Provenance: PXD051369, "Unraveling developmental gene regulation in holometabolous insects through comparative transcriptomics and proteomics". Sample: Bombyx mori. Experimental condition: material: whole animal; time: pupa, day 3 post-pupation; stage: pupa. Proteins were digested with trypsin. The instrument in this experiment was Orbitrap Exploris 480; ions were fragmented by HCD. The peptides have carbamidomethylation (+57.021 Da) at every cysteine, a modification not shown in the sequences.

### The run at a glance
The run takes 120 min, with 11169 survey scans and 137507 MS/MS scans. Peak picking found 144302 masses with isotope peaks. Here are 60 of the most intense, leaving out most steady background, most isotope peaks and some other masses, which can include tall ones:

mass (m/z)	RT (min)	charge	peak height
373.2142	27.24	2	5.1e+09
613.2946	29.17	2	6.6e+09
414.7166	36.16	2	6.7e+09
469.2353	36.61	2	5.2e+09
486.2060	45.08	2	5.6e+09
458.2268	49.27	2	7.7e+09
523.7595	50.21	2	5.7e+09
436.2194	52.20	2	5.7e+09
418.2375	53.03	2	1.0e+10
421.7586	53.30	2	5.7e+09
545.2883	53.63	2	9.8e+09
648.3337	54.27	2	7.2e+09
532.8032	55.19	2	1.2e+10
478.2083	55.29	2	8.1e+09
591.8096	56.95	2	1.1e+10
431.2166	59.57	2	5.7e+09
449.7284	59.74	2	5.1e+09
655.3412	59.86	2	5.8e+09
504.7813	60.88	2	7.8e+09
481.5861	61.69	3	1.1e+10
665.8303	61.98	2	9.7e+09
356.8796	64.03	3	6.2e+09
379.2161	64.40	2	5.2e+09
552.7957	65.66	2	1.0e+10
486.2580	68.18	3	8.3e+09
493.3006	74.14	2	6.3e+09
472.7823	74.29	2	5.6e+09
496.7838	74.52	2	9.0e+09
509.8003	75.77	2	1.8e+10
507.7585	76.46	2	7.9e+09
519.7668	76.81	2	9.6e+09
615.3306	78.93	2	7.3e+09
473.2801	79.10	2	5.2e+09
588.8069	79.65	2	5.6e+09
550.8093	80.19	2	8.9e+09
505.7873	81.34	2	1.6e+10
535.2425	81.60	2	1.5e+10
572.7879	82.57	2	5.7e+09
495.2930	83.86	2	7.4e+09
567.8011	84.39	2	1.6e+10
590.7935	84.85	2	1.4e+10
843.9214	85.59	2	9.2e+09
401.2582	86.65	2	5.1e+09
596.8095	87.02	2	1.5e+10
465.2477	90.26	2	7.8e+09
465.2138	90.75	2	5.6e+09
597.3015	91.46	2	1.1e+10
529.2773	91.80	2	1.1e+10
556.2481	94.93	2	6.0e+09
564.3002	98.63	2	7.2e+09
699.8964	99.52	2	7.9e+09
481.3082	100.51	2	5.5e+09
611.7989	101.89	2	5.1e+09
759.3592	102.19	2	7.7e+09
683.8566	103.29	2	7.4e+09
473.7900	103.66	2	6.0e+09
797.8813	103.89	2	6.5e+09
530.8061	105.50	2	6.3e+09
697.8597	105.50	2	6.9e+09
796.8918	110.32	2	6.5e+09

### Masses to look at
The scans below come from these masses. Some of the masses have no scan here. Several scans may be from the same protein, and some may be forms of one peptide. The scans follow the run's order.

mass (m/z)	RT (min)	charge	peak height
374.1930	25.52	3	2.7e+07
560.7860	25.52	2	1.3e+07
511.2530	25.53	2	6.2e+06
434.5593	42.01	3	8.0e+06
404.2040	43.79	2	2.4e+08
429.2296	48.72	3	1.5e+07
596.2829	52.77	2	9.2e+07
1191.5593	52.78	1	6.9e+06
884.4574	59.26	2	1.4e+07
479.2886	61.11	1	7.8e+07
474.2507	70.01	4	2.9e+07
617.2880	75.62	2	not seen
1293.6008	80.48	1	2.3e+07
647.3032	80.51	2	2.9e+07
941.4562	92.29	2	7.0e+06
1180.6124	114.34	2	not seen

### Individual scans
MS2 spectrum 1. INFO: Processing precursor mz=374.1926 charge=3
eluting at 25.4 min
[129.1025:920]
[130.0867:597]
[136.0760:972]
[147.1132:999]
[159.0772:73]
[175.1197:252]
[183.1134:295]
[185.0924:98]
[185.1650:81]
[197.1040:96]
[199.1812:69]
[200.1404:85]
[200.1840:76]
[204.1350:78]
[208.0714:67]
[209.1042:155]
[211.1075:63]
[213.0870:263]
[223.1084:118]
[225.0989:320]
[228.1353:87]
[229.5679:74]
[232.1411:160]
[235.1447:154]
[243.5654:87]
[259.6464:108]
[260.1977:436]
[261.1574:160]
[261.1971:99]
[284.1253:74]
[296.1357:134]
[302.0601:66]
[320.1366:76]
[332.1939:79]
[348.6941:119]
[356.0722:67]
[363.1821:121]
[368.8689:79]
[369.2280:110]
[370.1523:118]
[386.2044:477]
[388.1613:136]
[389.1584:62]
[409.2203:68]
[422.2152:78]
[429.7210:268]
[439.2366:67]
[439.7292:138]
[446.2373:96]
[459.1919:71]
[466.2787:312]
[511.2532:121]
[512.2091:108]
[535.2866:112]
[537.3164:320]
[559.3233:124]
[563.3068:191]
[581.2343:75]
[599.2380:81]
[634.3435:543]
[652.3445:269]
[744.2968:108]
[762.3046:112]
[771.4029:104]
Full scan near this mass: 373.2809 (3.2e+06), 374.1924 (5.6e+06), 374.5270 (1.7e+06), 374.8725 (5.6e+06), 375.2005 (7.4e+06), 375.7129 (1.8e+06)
What each peak is: 147.1132 y1+ +K, 260.1977 y2+ +L, 563.3068 y5+ +SSE, 634.3435 y6+ +A, 771.4029 y7+ +H, 386.2044 y7++, 429.7210 y8++ +S, 511.2532 y9++ +Y, 129.1025 y1-H2O+, 130.0867 y1-NH3+, 235.1447 a2+, 159.0772 AS internal, 197.1040 SH-CO internal, 209.1042 HA internal, 225.0989 SH internal, 296.1357 SHA internal, 370.1523 YSH-H2O internal, 388.1613 YSH internal, 136.0760 immonium Y
Rank 1: VYSHASSELK
Match confidence: confident
Alternatives: nothing close
Likely also present: QVQAHLNAGGK (3+), giving 204.1350 y2+, 228.1353 b2+, 261.1574 y3+, 332.1939 y4+, 446.2373 y5+, 559.3233 y6+

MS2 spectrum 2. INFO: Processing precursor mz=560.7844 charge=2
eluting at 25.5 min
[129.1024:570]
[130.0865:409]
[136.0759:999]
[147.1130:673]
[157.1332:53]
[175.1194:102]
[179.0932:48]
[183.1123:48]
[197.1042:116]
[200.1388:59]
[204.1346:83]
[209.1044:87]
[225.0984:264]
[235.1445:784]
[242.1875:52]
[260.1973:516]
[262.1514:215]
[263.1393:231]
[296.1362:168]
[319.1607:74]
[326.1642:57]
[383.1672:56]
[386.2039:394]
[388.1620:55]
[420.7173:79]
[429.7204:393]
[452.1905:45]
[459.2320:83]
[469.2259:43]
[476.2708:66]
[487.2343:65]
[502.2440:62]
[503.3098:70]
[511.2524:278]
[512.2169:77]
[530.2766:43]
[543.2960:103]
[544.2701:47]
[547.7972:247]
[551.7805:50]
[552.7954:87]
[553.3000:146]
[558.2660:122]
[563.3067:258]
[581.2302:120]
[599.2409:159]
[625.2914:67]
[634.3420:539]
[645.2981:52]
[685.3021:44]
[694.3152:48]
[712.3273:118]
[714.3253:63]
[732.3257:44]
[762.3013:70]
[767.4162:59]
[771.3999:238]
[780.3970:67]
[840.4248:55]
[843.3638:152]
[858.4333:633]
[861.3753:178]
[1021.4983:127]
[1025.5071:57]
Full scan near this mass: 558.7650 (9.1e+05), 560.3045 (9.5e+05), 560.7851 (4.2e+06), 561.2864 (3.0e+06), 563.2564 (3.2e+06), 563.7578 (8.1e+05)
The same neutral mass as scan 1, at another charge and at about the same time. Shared peaks include that scan's y1+, y2+, y5+, y6+, y7+, y7++, y8++ and y9++.
What each peak is: 147.1130 y1+ +K, 260.1973 y2+ +L, 476.2708 y4+ +SE, 563.3067 y5+ +S, 634.3420 y6+ +A, 771.3999 y7+ +H, 386.2039 y7++, 858.4333 y8+ +S, 429.7204 y8++, 1021.4983 y9+ +Y, 511.2524 y9++, 263.1393 b2+ +VY, 487.2343 b4+ +SH, 558.2660 b5+ +A, 645.2981 b6+ +S, 732.3257 b7+ +S, 861.3753 b8+ +E, 129.1024 y1-H2O+, 130.0865 y1-NH3+, 242.1875 y2-H2O+, 840.4248 y8-H2O+, 420.7173 y8-H2O++, 502.2440 y9-H2O++, 714.3253 b7-H2O+, 843.3638 b8-H2O+, 235.1445 a2+, 530.2766 a5+, 551.7805 p-H2O++, 197.1042 SH-CO internal, 209.1044 HA internal, 225.0984 SH internal, 296.1362 SHA internal, 383.1672 SHAS internal, 388.1620 YSH internal, 136.0759 immonium Y
Rank 1: VYSHASSELK
Match confidence: confident
Alternatives: nothing close

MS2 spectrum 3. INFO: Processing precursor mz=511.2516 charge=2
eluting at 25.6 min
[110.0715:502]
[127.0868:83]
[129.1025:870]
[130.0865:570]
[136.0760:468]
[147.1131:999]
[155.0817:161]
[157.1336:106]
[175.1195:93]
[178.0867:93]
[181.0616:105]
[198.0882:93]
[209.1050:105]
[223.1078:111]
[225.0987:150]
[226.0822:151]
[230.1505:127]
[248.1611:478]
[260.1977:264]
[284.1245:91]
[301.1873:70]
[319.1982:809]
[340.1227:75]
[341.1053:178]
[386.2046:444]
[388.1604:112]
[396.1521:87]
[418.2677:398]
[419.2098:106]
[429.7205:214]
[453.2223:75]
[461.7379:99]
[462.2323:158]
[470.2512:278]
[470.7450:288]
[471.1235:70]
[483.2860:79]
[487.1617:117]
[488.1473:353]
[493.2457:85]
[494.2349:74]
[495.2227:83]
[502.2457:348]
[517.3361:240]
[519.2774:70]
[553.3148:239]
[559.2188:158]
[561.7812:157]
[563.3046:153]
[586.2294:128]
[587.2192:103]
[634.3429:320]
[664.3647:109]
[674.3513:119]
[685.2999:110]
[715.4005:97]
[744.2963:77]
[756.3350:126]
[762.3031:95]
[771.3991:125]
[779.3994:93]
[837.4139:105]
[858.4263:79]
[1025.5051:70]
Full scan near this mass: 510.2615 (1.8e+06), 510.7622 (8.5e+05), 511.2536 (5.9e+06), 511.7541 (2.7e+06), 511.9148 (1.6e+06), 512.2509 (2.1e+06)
Against scan 2, the neutral mass is about 99.07 Da lighter. The two peak together, so the shorter may have broken off the longer in the ion source. Recurring here: scan 2's y1+, y2+, y5+, y6+, y7+, y7++, y8+ and y8++. Moved by the same mass: that scan's b4+ to 388.1604 (b3+ here), b8+ to 762.3031 (b7+ here).
What each peak is: 147.1131 y1+ +K, 260.1977 y2+ +L, 563.3046 y5+ +SSE, 634.3429 y6+ +A, 771.3991 y7+ +H, 386.2046 y7++, 858.4263 y8+ +S, 429.7205 y8++, 388.1604 b3+ +YSH, 762.3031 b7+, 129.1025 y1-H2O+, 130.0865 y1-NH3+, 744.2963 b7-H2O+, 223.1078 a2+, 502.2457 p-H2O++, 110.0715 immonium H, 136.0760 immonium Y
Rank 1: YSHASSELK
Match confidence: confident
Alternatives: nothing close

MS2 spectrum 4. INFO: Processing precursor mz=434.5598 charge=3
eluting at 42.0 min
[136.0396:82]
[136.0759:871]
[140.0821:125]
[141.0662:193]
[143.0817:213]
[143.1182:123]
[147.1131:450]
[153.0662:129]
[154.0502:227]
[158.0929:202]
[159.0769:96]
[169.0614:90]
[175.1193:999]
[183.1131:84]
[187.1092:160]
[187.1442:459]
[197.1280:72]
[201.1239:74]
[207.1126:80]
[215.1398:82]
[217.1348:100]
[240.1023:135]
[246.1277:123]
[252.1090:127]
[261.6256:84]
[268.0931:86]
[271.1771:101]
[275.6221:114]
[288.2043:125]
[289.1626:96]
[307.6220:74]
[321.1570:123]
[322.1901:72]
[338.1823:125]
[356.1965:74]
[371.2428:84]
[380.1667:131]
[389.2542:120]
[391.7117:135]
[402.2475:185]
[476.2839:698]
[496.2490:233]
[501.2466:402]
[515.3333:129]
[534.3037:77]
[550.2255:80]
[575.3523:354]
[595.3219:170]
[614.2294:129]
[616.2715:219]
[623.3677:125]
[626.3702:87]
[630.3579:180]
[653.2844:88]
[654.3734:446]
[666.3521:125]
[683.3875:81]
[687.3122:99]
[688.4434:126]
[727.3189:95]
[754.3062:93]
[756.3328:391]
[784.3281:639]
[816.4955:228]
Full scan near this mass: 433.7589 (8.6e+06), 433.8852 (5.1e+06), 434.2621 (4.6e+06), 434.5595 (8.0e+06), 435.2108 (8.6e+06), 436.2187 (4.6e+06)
What each peak is: 175.1193 y1+ +R, 288.2043 y2+ +L, 389.2542 y3+ +T, 476.2839 y4+ +S, 575.3523 y5+ +V, 688.4434 y6+ +L, 816.4955 y8+ +GA, 534.3037 y11++ +GGH, 614.2294 b7+, 307.6220 b7++, 727.3189 b8+ +L, 158.0929 y1-NH3+, 271.1771 y2-NH3+, 371.2428 y3-H2O+, 252.1090 GGH internal
Rank 1: SM[+15.9949]GGHGALVSTLR
Match confidence: confident
Alternatives: nothing close

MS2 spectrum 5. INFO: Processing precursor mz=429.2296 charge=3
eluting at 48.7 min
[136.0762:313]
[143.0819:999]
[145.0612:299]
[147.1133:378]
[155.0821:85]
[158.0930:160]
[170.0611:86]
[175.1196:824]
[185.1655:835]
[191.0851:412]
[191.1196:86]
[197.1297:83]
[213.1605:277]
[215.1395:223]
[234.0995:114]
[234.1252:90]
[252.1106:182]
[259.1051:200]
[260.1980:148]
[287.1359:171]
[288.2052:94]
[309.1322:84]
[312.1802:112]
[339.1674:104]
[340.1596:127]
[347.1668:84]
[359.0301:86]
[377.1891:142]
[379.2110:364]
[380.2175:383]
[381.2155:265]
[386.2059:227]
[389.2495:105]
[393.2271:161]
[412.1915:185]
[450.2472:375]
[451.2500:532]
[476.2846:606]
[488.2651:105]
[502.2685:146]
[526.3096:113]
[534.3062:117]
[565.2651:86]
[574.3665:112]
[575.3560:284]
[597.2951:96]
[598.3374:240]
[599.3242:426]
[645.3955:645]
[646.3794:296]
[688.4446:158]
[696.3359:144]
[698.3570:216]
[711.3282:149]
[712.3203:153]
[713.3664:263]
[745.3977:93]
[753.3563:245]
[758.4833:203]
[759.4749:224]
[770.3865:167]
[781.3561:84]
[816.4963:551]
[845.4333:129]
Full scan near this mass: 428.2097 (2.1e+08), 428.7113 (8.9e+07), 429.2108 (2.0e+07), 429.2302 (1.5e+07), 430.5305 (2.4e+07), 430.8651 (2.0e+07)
Relative to scan 4, the neutral mass is about 15.99 Da lighter. Recurring here: that scan's y1+, y2+, y3+, y4+, y5+, y6+, y8+ and y11++. Shifted by that mass: scan 4's b8+ to 711.3282.
What each peak is: 175.1196 y1+ +R, 288.2052 y2+ +L, 389.2495 y3+ +T, 476.2846 y4+ +S, 575.3560 y5+ +V, 688.4446 y6+ +L, 759.4749 y7+ +A, 816.4963 y8+ +G, 534.3062 y11++ +GGH, 711.3282 b8+, 158.0930 y1-NH3+, 347.1668 b8-H2O++, 191.0851 a2+, 252.1106 GGH internal, 309.1322 GGHG internal, 379.2110 HGAL internal
Rank 1: SMGGHGALVSTLR
Match confidence: confident
Alternatives: nothing close

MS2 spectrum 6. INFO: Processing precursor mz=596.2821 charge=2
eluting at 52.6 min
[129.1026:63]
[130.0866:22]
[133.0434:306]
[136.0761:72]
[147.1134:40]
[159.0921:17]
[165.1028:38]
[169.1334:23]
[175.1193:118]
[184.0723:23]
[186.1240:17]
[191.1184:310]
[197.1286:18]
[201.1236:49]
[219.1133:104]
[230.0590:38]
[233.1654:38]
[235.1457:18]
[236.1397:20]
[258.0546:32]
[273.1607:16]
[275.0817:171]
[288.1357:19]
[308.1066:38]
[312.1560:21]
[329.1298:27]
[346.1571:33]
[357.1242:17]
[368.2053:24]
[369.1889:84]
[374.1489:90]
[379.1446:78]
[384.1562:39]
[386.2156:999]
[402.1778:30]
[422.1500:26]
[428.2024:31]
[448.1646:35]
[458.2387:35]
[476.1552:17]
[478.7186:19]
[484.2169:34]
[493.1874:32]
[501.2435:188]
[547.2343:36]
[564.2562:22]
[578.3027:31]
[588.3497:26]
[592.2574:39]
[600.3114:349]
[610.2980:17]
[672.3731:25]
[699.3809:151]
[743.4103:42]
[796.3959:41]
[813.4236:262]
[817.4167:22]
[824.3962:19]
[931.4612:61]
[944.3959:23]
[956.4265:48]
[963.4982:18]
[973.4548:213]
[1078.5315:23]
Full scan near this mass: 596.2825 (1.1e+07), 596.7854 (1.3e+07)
What each peak is: 175.1193 y1+ +R, 386.2156 y3+ +PN, 501.2435 y4+ +D, 600.3114 y5+ +V, 699.3809 y6+ +V, 813.4236 y7+ +N, 973.4548 y8+ +C, 219.1133 b2+ +AF, 379.1446 b3+ +C, 493.1874 b4+ +N, 592.2574 b5+ +V, 368.2053 y3-H2O+, 369.1889 y3-NH3+, 484.2169 y4-NH3+, 796.3959 y7-NH3+, 956.4265 y8-NH3+, 478.7186 y8-NH3++, 191.1184 a2+, 275.0817 CN internal, 308.1066 FC internal, 312.1560 VDP internal, 374.1489 CNV internal, 422.1500 FCN internal, 133.0434 immonium C(cam)
Rank 1: AFCNVVDPNR
Match confidence: confident
Alternatives: nothing close
Likely also present: IFNNDAQITR (2+), giving 588.3497 y5+, 817.4167 y7+, 931.4612 y8+, 1078.5315 y9+

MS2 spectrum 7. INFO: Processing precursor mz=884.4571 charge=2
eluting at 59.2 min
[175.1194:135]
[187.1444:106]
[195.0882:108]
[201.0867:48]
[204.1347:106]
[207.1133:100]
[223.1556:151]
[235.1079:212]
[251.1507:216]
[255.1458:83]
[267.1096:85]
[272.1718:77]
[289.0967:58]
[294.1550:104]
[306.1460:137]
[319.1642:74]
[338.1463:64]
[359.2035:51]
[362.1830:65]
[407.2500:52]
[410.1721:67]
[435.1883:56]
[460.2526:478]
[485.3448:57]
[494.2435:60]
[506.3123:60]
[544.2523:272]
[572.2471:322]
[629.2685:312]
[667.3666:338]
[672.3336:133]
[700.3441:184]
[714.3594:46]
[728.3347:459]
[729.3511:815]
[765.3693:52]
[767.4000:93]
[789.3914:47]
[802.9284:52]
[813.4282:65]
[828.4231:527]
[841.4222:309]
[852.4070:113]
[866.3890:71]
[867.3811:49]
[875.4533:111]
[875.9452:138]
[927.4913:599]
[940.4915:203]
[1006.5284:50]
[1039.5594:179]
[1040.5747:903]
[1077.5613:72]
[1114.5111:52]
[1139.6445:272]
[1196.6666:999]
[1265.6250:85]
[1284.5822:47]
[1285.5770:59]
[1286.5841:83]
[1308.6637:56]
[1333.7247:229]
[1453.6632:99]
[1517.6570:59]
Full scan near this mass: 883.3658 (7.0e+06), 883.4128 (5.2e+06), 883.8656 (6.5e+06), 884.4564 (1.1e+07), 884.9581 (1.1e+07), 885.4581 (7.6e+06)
What each peak is: 175.1194 y1+ +R, 272.1718 y2+ +P, 359.2035 y3+ +S, 460.2526 y4+ +T, 672.3336 y6+ +PD, 729.3511 y7+ +G, 828.4231 y8+ +V, 927.4913 y9+ +V, 1040.5747 y10+ +I, 1139.6445 y11+ +V, 1196.6666 y12+ +G, 1333.7247 y13+ +H, 667.3666 y13++, 767.4000 y15++ +AE, 802.9284 y16++ +A, 235.1079 b2+ +YA, 306.1460 b3+ +A, 435.1883 b4+ +E, 572.2471 b5+ +H, 629.2685 b6+ +G, 728.3347 b7+ +V, 841.4222 b8+ +I, 940.4915 b9+ +V, 1039.5594 b10+ +V, 1308.6637 b13+ +GPD, 255.1458 y2-NH3+, 207.1133 a2+, 544.2523 a5+, 700.3441 a7+, 813.4282 a8+, 875.4533 p-H2O++, 875.9452 p-NH3++, 195.0882 HG internal, 201.0867 AE internal, 267.1096 EH internal, 294.1550 HGV internal, 338.1463 AEH internal
Rank 1: YAAEHGVIVVGPDTSPR
Match confidence: confident
Alternatives: nothing close

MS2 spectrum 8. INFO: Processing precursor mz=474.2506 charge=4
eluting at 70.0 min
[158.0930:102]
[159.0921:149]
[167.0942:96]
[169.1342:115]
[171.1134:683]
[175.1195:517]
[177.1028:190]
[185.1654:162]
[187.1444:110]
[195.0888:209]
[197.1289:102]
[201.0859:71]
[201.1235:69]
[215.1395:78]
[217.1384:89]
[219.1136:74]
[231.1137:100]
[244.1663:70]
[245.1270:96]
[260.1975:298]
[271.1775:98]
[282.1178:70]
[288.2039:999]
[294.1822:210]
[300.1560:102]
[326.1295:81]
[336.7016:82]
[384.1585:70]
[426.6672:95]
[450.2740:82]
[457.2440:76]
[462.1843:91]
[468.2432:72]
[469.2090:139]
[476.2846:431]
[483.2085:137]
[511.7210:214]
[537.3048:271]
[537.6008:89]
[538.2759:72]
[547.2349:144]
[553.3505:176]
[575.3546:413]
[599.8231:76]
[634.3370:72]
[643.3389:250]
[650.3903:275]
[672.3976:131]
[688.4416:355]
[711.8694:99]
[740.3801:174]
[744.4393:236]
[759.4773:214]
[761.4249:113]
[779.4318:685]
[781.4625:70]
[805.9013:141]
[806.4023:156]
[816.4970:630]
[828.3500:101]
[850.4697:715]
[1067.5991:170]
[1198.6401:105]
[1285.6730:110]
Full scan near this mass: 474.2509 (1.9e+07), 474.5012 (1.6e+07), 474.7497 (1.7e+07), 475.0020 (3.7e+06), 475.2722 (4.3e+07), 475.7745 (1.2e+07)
Against scan 5, this peptide measures about 608.31 Da heavier. Shared peaks include scan 5's y1+, y2+, y4+, y5+, y6+, y7+ and y8+.
What each peak is: 175.1195 y1+ +R, 288.2039 y2+ +L, 476.2846 y4+ +ST, 575.3546 y5+ +V, 688.4416 y6+ +L, 759.4773 y7+ +A, 816.4970 y8+ +G, 1067.5991 y11+ +GGH, 1198.6401 y12+ +M, 599.8231 y12++, 1285.6730 y13+ +S, 643.3389 y13++, 711.8694 y14++ +H, 740.3801 y15++ +G, 805.9013 y16++ +M, 537.6008 y16+++, 171.1134 b2+ +IG, 158.0930 y1-NH3+, 271.1775 y2-NH3+, 634.3370 y13-H2O++, 167.0942 GH-CO internal, 187.1444 TL-CO internal, 195.0888 GH internal, 197.1289 TL-H2O internal, 215.1395 TL internal, 326.1295 MGH internal, 806.4023 y16++ 13C
Rank 1: IGIMGHSMGGHGALVSTLR
Match confidence: confident
Alternatives: nothing close

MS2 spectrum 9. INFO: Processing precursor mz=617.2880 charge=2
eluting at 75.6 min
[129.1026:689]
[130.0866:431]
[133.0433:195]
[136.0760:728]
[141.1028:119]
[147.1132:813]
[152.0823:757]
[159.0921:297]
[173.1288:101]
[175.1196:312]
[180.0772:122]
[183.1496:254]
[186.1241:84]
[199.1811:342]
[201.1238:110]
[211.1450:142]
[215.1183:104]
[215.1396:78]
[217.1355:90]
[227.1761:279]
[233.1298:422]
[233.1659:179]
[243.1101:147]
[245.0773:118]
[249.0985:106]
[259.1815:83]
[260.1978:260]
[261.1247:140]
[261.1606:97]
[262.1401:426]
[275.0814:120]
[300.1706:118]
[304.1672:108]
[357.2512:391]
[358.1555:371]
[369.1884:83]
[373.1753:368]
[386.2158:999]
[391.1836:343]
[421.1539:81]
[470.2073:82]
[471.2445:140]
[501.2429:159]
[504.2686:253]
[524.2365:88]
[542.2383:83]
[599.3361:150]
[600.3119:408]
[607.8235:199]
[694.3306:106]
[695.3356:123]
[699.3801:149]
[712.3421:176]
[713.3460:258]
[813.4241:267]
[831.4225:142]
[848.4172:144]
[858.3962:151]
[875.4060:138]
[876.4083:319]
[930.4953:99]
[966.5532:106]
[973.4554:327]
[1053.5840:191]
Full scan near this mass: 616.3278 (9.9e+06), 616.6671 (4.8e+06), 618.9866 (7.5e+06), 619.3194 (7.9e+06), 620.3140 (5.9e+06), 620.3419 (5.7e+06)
Against scan 6, the neutral mass is about 42.01 Da heavier. Shared peaks include scan 6's y1+, y3+, y4+, y5+, y6+, y7+ and y8+. Moved by the same mass: that scan's b2+ to 261.1247, b3+ to 421.1539.
What each peak is: 175.1196 y1+ +R, 386.2158 y3+ +PN, 501.2429 y4+ +D, 600.3119 y5+ +V, 699.3801 y6+ +V, 813.4241 y7+ +N, 973.4554 y8+ +C, 261.1247 b2+ +[+42.0106]-AF, 421.1539 b3+ +C, 369.1884 y3-NH3+, 243.1101 b2-H2O+, 233.1298 a2+, 133.0433 immonium C(cam)
Rank 1: [+42.0106]-AFCNVVDPNR
Match confidence: fairly confident
Alternatives: nothing close

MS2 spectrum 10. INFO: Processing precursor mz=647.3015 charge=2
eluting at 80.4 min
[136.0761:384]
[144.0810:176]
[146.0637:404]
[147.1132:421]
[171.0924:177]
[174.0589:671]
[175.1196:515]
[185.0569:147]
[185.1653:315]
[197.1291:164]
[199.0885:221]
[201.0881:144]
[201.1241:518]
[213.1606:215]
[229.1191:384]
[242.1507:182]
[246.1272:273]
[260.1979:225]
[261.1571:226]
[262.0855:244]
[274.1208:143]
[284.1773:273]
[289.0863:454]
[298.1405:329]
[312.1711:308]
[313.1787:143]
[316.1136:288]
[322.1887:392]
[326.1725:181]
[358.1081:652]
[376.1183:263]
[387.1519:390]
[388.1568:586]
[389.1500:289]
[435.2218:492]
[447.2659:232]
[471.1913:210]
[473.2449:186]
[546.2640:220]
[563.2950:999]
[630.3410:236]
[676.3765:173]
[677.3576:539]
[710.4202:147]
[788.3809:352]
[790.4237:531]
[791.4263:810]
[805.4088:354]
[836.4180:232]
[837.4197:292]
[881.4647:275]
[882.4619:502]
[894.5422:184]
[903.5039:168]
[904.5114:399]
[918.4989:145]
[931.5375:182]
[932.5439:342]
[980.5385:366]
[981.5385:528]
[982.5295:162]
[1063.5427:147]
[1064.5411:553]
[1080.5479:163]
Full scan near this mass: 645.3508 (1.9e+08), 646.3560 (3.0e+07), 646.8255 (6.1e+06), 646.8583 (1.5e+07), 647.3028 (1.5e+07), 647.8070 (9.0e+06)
What each peak is: 147.1132 y1+ +K, 261.1571 y2+ +N, 435.2218 y4+ +SS, 805.4088 y7+ +QLE, 918.4989 y8+ +L, 174.0589 b1+ +[+42.0106]-M, 289.0863 b2+ +D, 376.1183 b3+ +S, 274.1208 y5-NH3++, 788.3809 y7-NH3+, 358.1081 b3-H2O+, 471.1913 b4-H2O+, 146.0637 a1+
Rank 1: [+42.0106]-MDSLQLESSNK
Match confidence: confident
Alternatives: nothing close

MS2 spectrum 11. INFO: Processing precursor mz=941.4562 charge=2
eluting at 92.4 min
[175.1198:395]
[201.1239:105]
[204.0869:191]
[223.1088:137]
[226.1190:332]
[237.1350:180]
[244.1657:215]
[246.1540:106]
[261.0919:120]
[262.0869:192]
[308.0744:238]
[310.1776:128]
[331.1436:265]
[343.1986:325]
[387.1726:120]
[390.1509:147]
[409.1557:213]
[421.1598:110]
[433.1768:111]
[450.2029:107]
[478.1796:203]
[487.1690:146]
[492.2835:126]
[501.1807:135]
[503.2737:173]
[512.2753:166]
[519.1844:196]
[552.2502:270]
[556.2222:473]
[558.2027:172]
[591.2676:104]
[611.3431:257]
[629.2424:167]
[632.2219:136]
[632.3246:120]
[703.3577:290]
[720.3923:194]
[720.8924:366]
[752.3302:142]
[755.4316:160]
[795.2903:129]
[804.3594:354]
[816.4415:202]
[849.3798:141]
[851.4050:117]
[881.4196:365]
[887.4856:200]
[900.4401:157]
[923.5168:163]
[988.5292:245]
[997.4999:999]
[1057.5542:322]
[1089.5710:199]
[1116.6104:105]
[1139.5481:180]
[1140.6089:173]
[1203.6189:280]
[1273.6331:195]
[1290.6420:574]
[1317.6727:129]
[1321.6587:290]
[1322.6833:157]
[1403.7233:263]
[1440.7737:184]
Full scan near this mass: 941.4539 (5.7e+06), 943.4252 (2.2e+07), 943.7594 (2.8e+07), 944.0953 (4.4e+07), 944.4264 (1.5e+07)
What each peak is: 175.1198 y1+ +R, 246.1540 y2+ +A, 503.2737 y4+ +AW, 632.3246 y5+ +E, 703.3577 y6+ +A, 816.4415 y7+ +I, 887.4856 y8+ +A, 988.5292 y9+ +T, 1089.5710 y10+ +T, 1203.6189 y11+ +N, 1290.6420 y12+ +S, 1403.7233 y13+ +L, 331.1436 b3+ +AVC, 478.1796 b4+ +M[+15.9949], 591.2676 b5+ +L, 1273.6331 y12-NH3+, 421.1598 CM[+15.9949]L internal
Rank 1: AVCM[+15.9949]LSNTTAIAEAWAR isolated at M+1
Match confidence: fairly confident
Alternatives: nothing close

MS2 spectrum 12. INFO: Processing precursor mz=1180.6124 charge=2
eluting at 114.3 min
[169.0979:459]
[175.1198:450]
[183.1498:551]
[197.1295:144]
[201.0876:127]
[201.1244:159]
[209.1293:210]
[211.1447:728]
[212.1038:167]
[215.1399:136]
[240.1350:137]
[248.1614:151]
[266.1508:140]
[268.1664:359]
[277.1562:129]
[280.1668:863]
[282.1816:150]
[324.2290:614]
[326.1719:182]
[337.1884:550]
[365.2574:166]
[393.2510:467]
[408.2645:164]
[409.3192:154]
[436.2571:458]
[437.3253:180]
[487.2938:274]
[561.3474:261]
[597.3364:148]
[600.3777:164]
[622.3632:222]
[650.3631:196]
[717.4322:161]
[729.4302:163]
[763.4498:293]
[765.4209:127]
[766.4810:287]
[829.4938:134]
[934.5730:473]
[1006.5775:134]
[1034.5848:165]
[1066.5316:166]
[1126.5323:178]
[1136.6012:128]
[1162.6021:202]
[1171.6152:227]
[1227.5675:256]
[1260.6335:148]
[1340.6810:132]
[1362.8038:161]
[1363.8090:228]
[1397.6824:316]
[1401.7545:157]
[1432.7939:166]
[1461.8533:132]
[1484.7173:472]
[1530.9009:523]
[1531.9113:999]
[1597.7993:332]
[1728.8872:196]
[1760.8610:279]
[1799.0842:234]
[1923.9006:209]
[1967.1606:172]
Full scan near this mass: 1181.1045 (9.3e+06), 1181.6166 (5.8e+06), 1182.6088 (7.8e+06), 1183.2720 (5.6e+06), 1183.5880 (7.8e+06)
What each peak is: 248.1614 y2+ +TK, 622.3632 y5+ +NFI, 1126.5323 y9+, 1227.5675 y10+ +T, 1397.6824 y12+ +GL, 1484.7173 y13+ +S, 1597.7993 y14+ +L, 1760.8610 y15+ +Y, 1923.9006 y16+ +Y, 211.1447 b2+ +LP, 324.2290 b3+ +L, 600.3777 b5+ +LY, 763.4498 b6+ +Y, 1066.5316 y18-H2O++, 183.1498 a2+, 1171.6152 p-H2O++, 487.2938 PLLY internal
Rank 1: LPLLYYLSGLTCSEQNFITK
Match confidence: confident
Alternatives: nothing close

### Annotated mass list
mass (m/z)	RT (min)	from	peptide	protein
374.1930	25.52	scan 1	VYSHASSELK	S-formylglutathione hydrolase (A0A8R2AJN6)
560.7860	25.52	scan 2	VYSHASSELK	S-formylglutathione hydrolase (A0A8R2AJN6)
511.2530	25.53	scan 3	YSHASSELK	S-formylglutathione hydrolase (A0A8R2AJN6)
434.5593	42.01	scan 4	SM[+15.9949]GGHGALVSTLR	S-formylglutathione hydrolase (A0A8R2AJN6)
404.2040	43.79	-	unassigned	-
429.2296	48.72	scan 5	SMGGHGALVSTLR	S-formylglutathione hydrolase (A0A8R2AJN6)
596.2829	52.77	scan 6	AFCNVVDPNR	S-formylglutathione hydrolase (A0A8R2AJN6)
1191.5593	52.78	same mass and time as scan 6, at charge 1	AFCNVVDPNR	S-formylglutathione hydrolase (A0A8R2AJN6)
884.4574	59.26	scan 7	YAAEHGVIVVGPDTSPR	S-formylglutathione hydrolase (A0A8R2AJN6)
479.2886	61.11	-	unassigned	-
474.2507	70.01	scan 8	IGIMGHSMGGHGALVSTLR	S-formylglutathione hydrolase (A0A8R2AJN6)
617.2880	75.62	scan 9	[+42.0106]-AFCNVVDPNR	S-formylglutathione hydrolase (A0A8R2AJN6)
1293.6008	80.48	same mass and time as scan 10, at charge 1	[+42.0106]-MDSLQLESSNK	S-formylglutathione hydrolase (A0A8R2AJN6)
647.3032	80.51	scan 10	[+42.0106]-MDSLQLESSNK	S-formylglutathione hydrolase (A0A8R2AJN6)
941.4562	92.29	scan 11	AVCM[+15.9949]LSNTTAIAEAWAR isolated at M+1	Tubulin alpha chain (P52273)
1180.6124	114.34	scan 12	LPLLYYLSGLTCSEQNFITK	S-formylglutathione hydrolase (A0A8R2AJN6)

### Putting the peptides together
- Scans 1, 2, 3, 4, 5, 6, 7, 8, 9, 10 and 12: 8 peptides of S-formylglutathione hydrolase (A0A8R2AJN6). These scans cover residues 1-11, 19-28, 48-67, 73-89 and 138-166 of its 287 residues.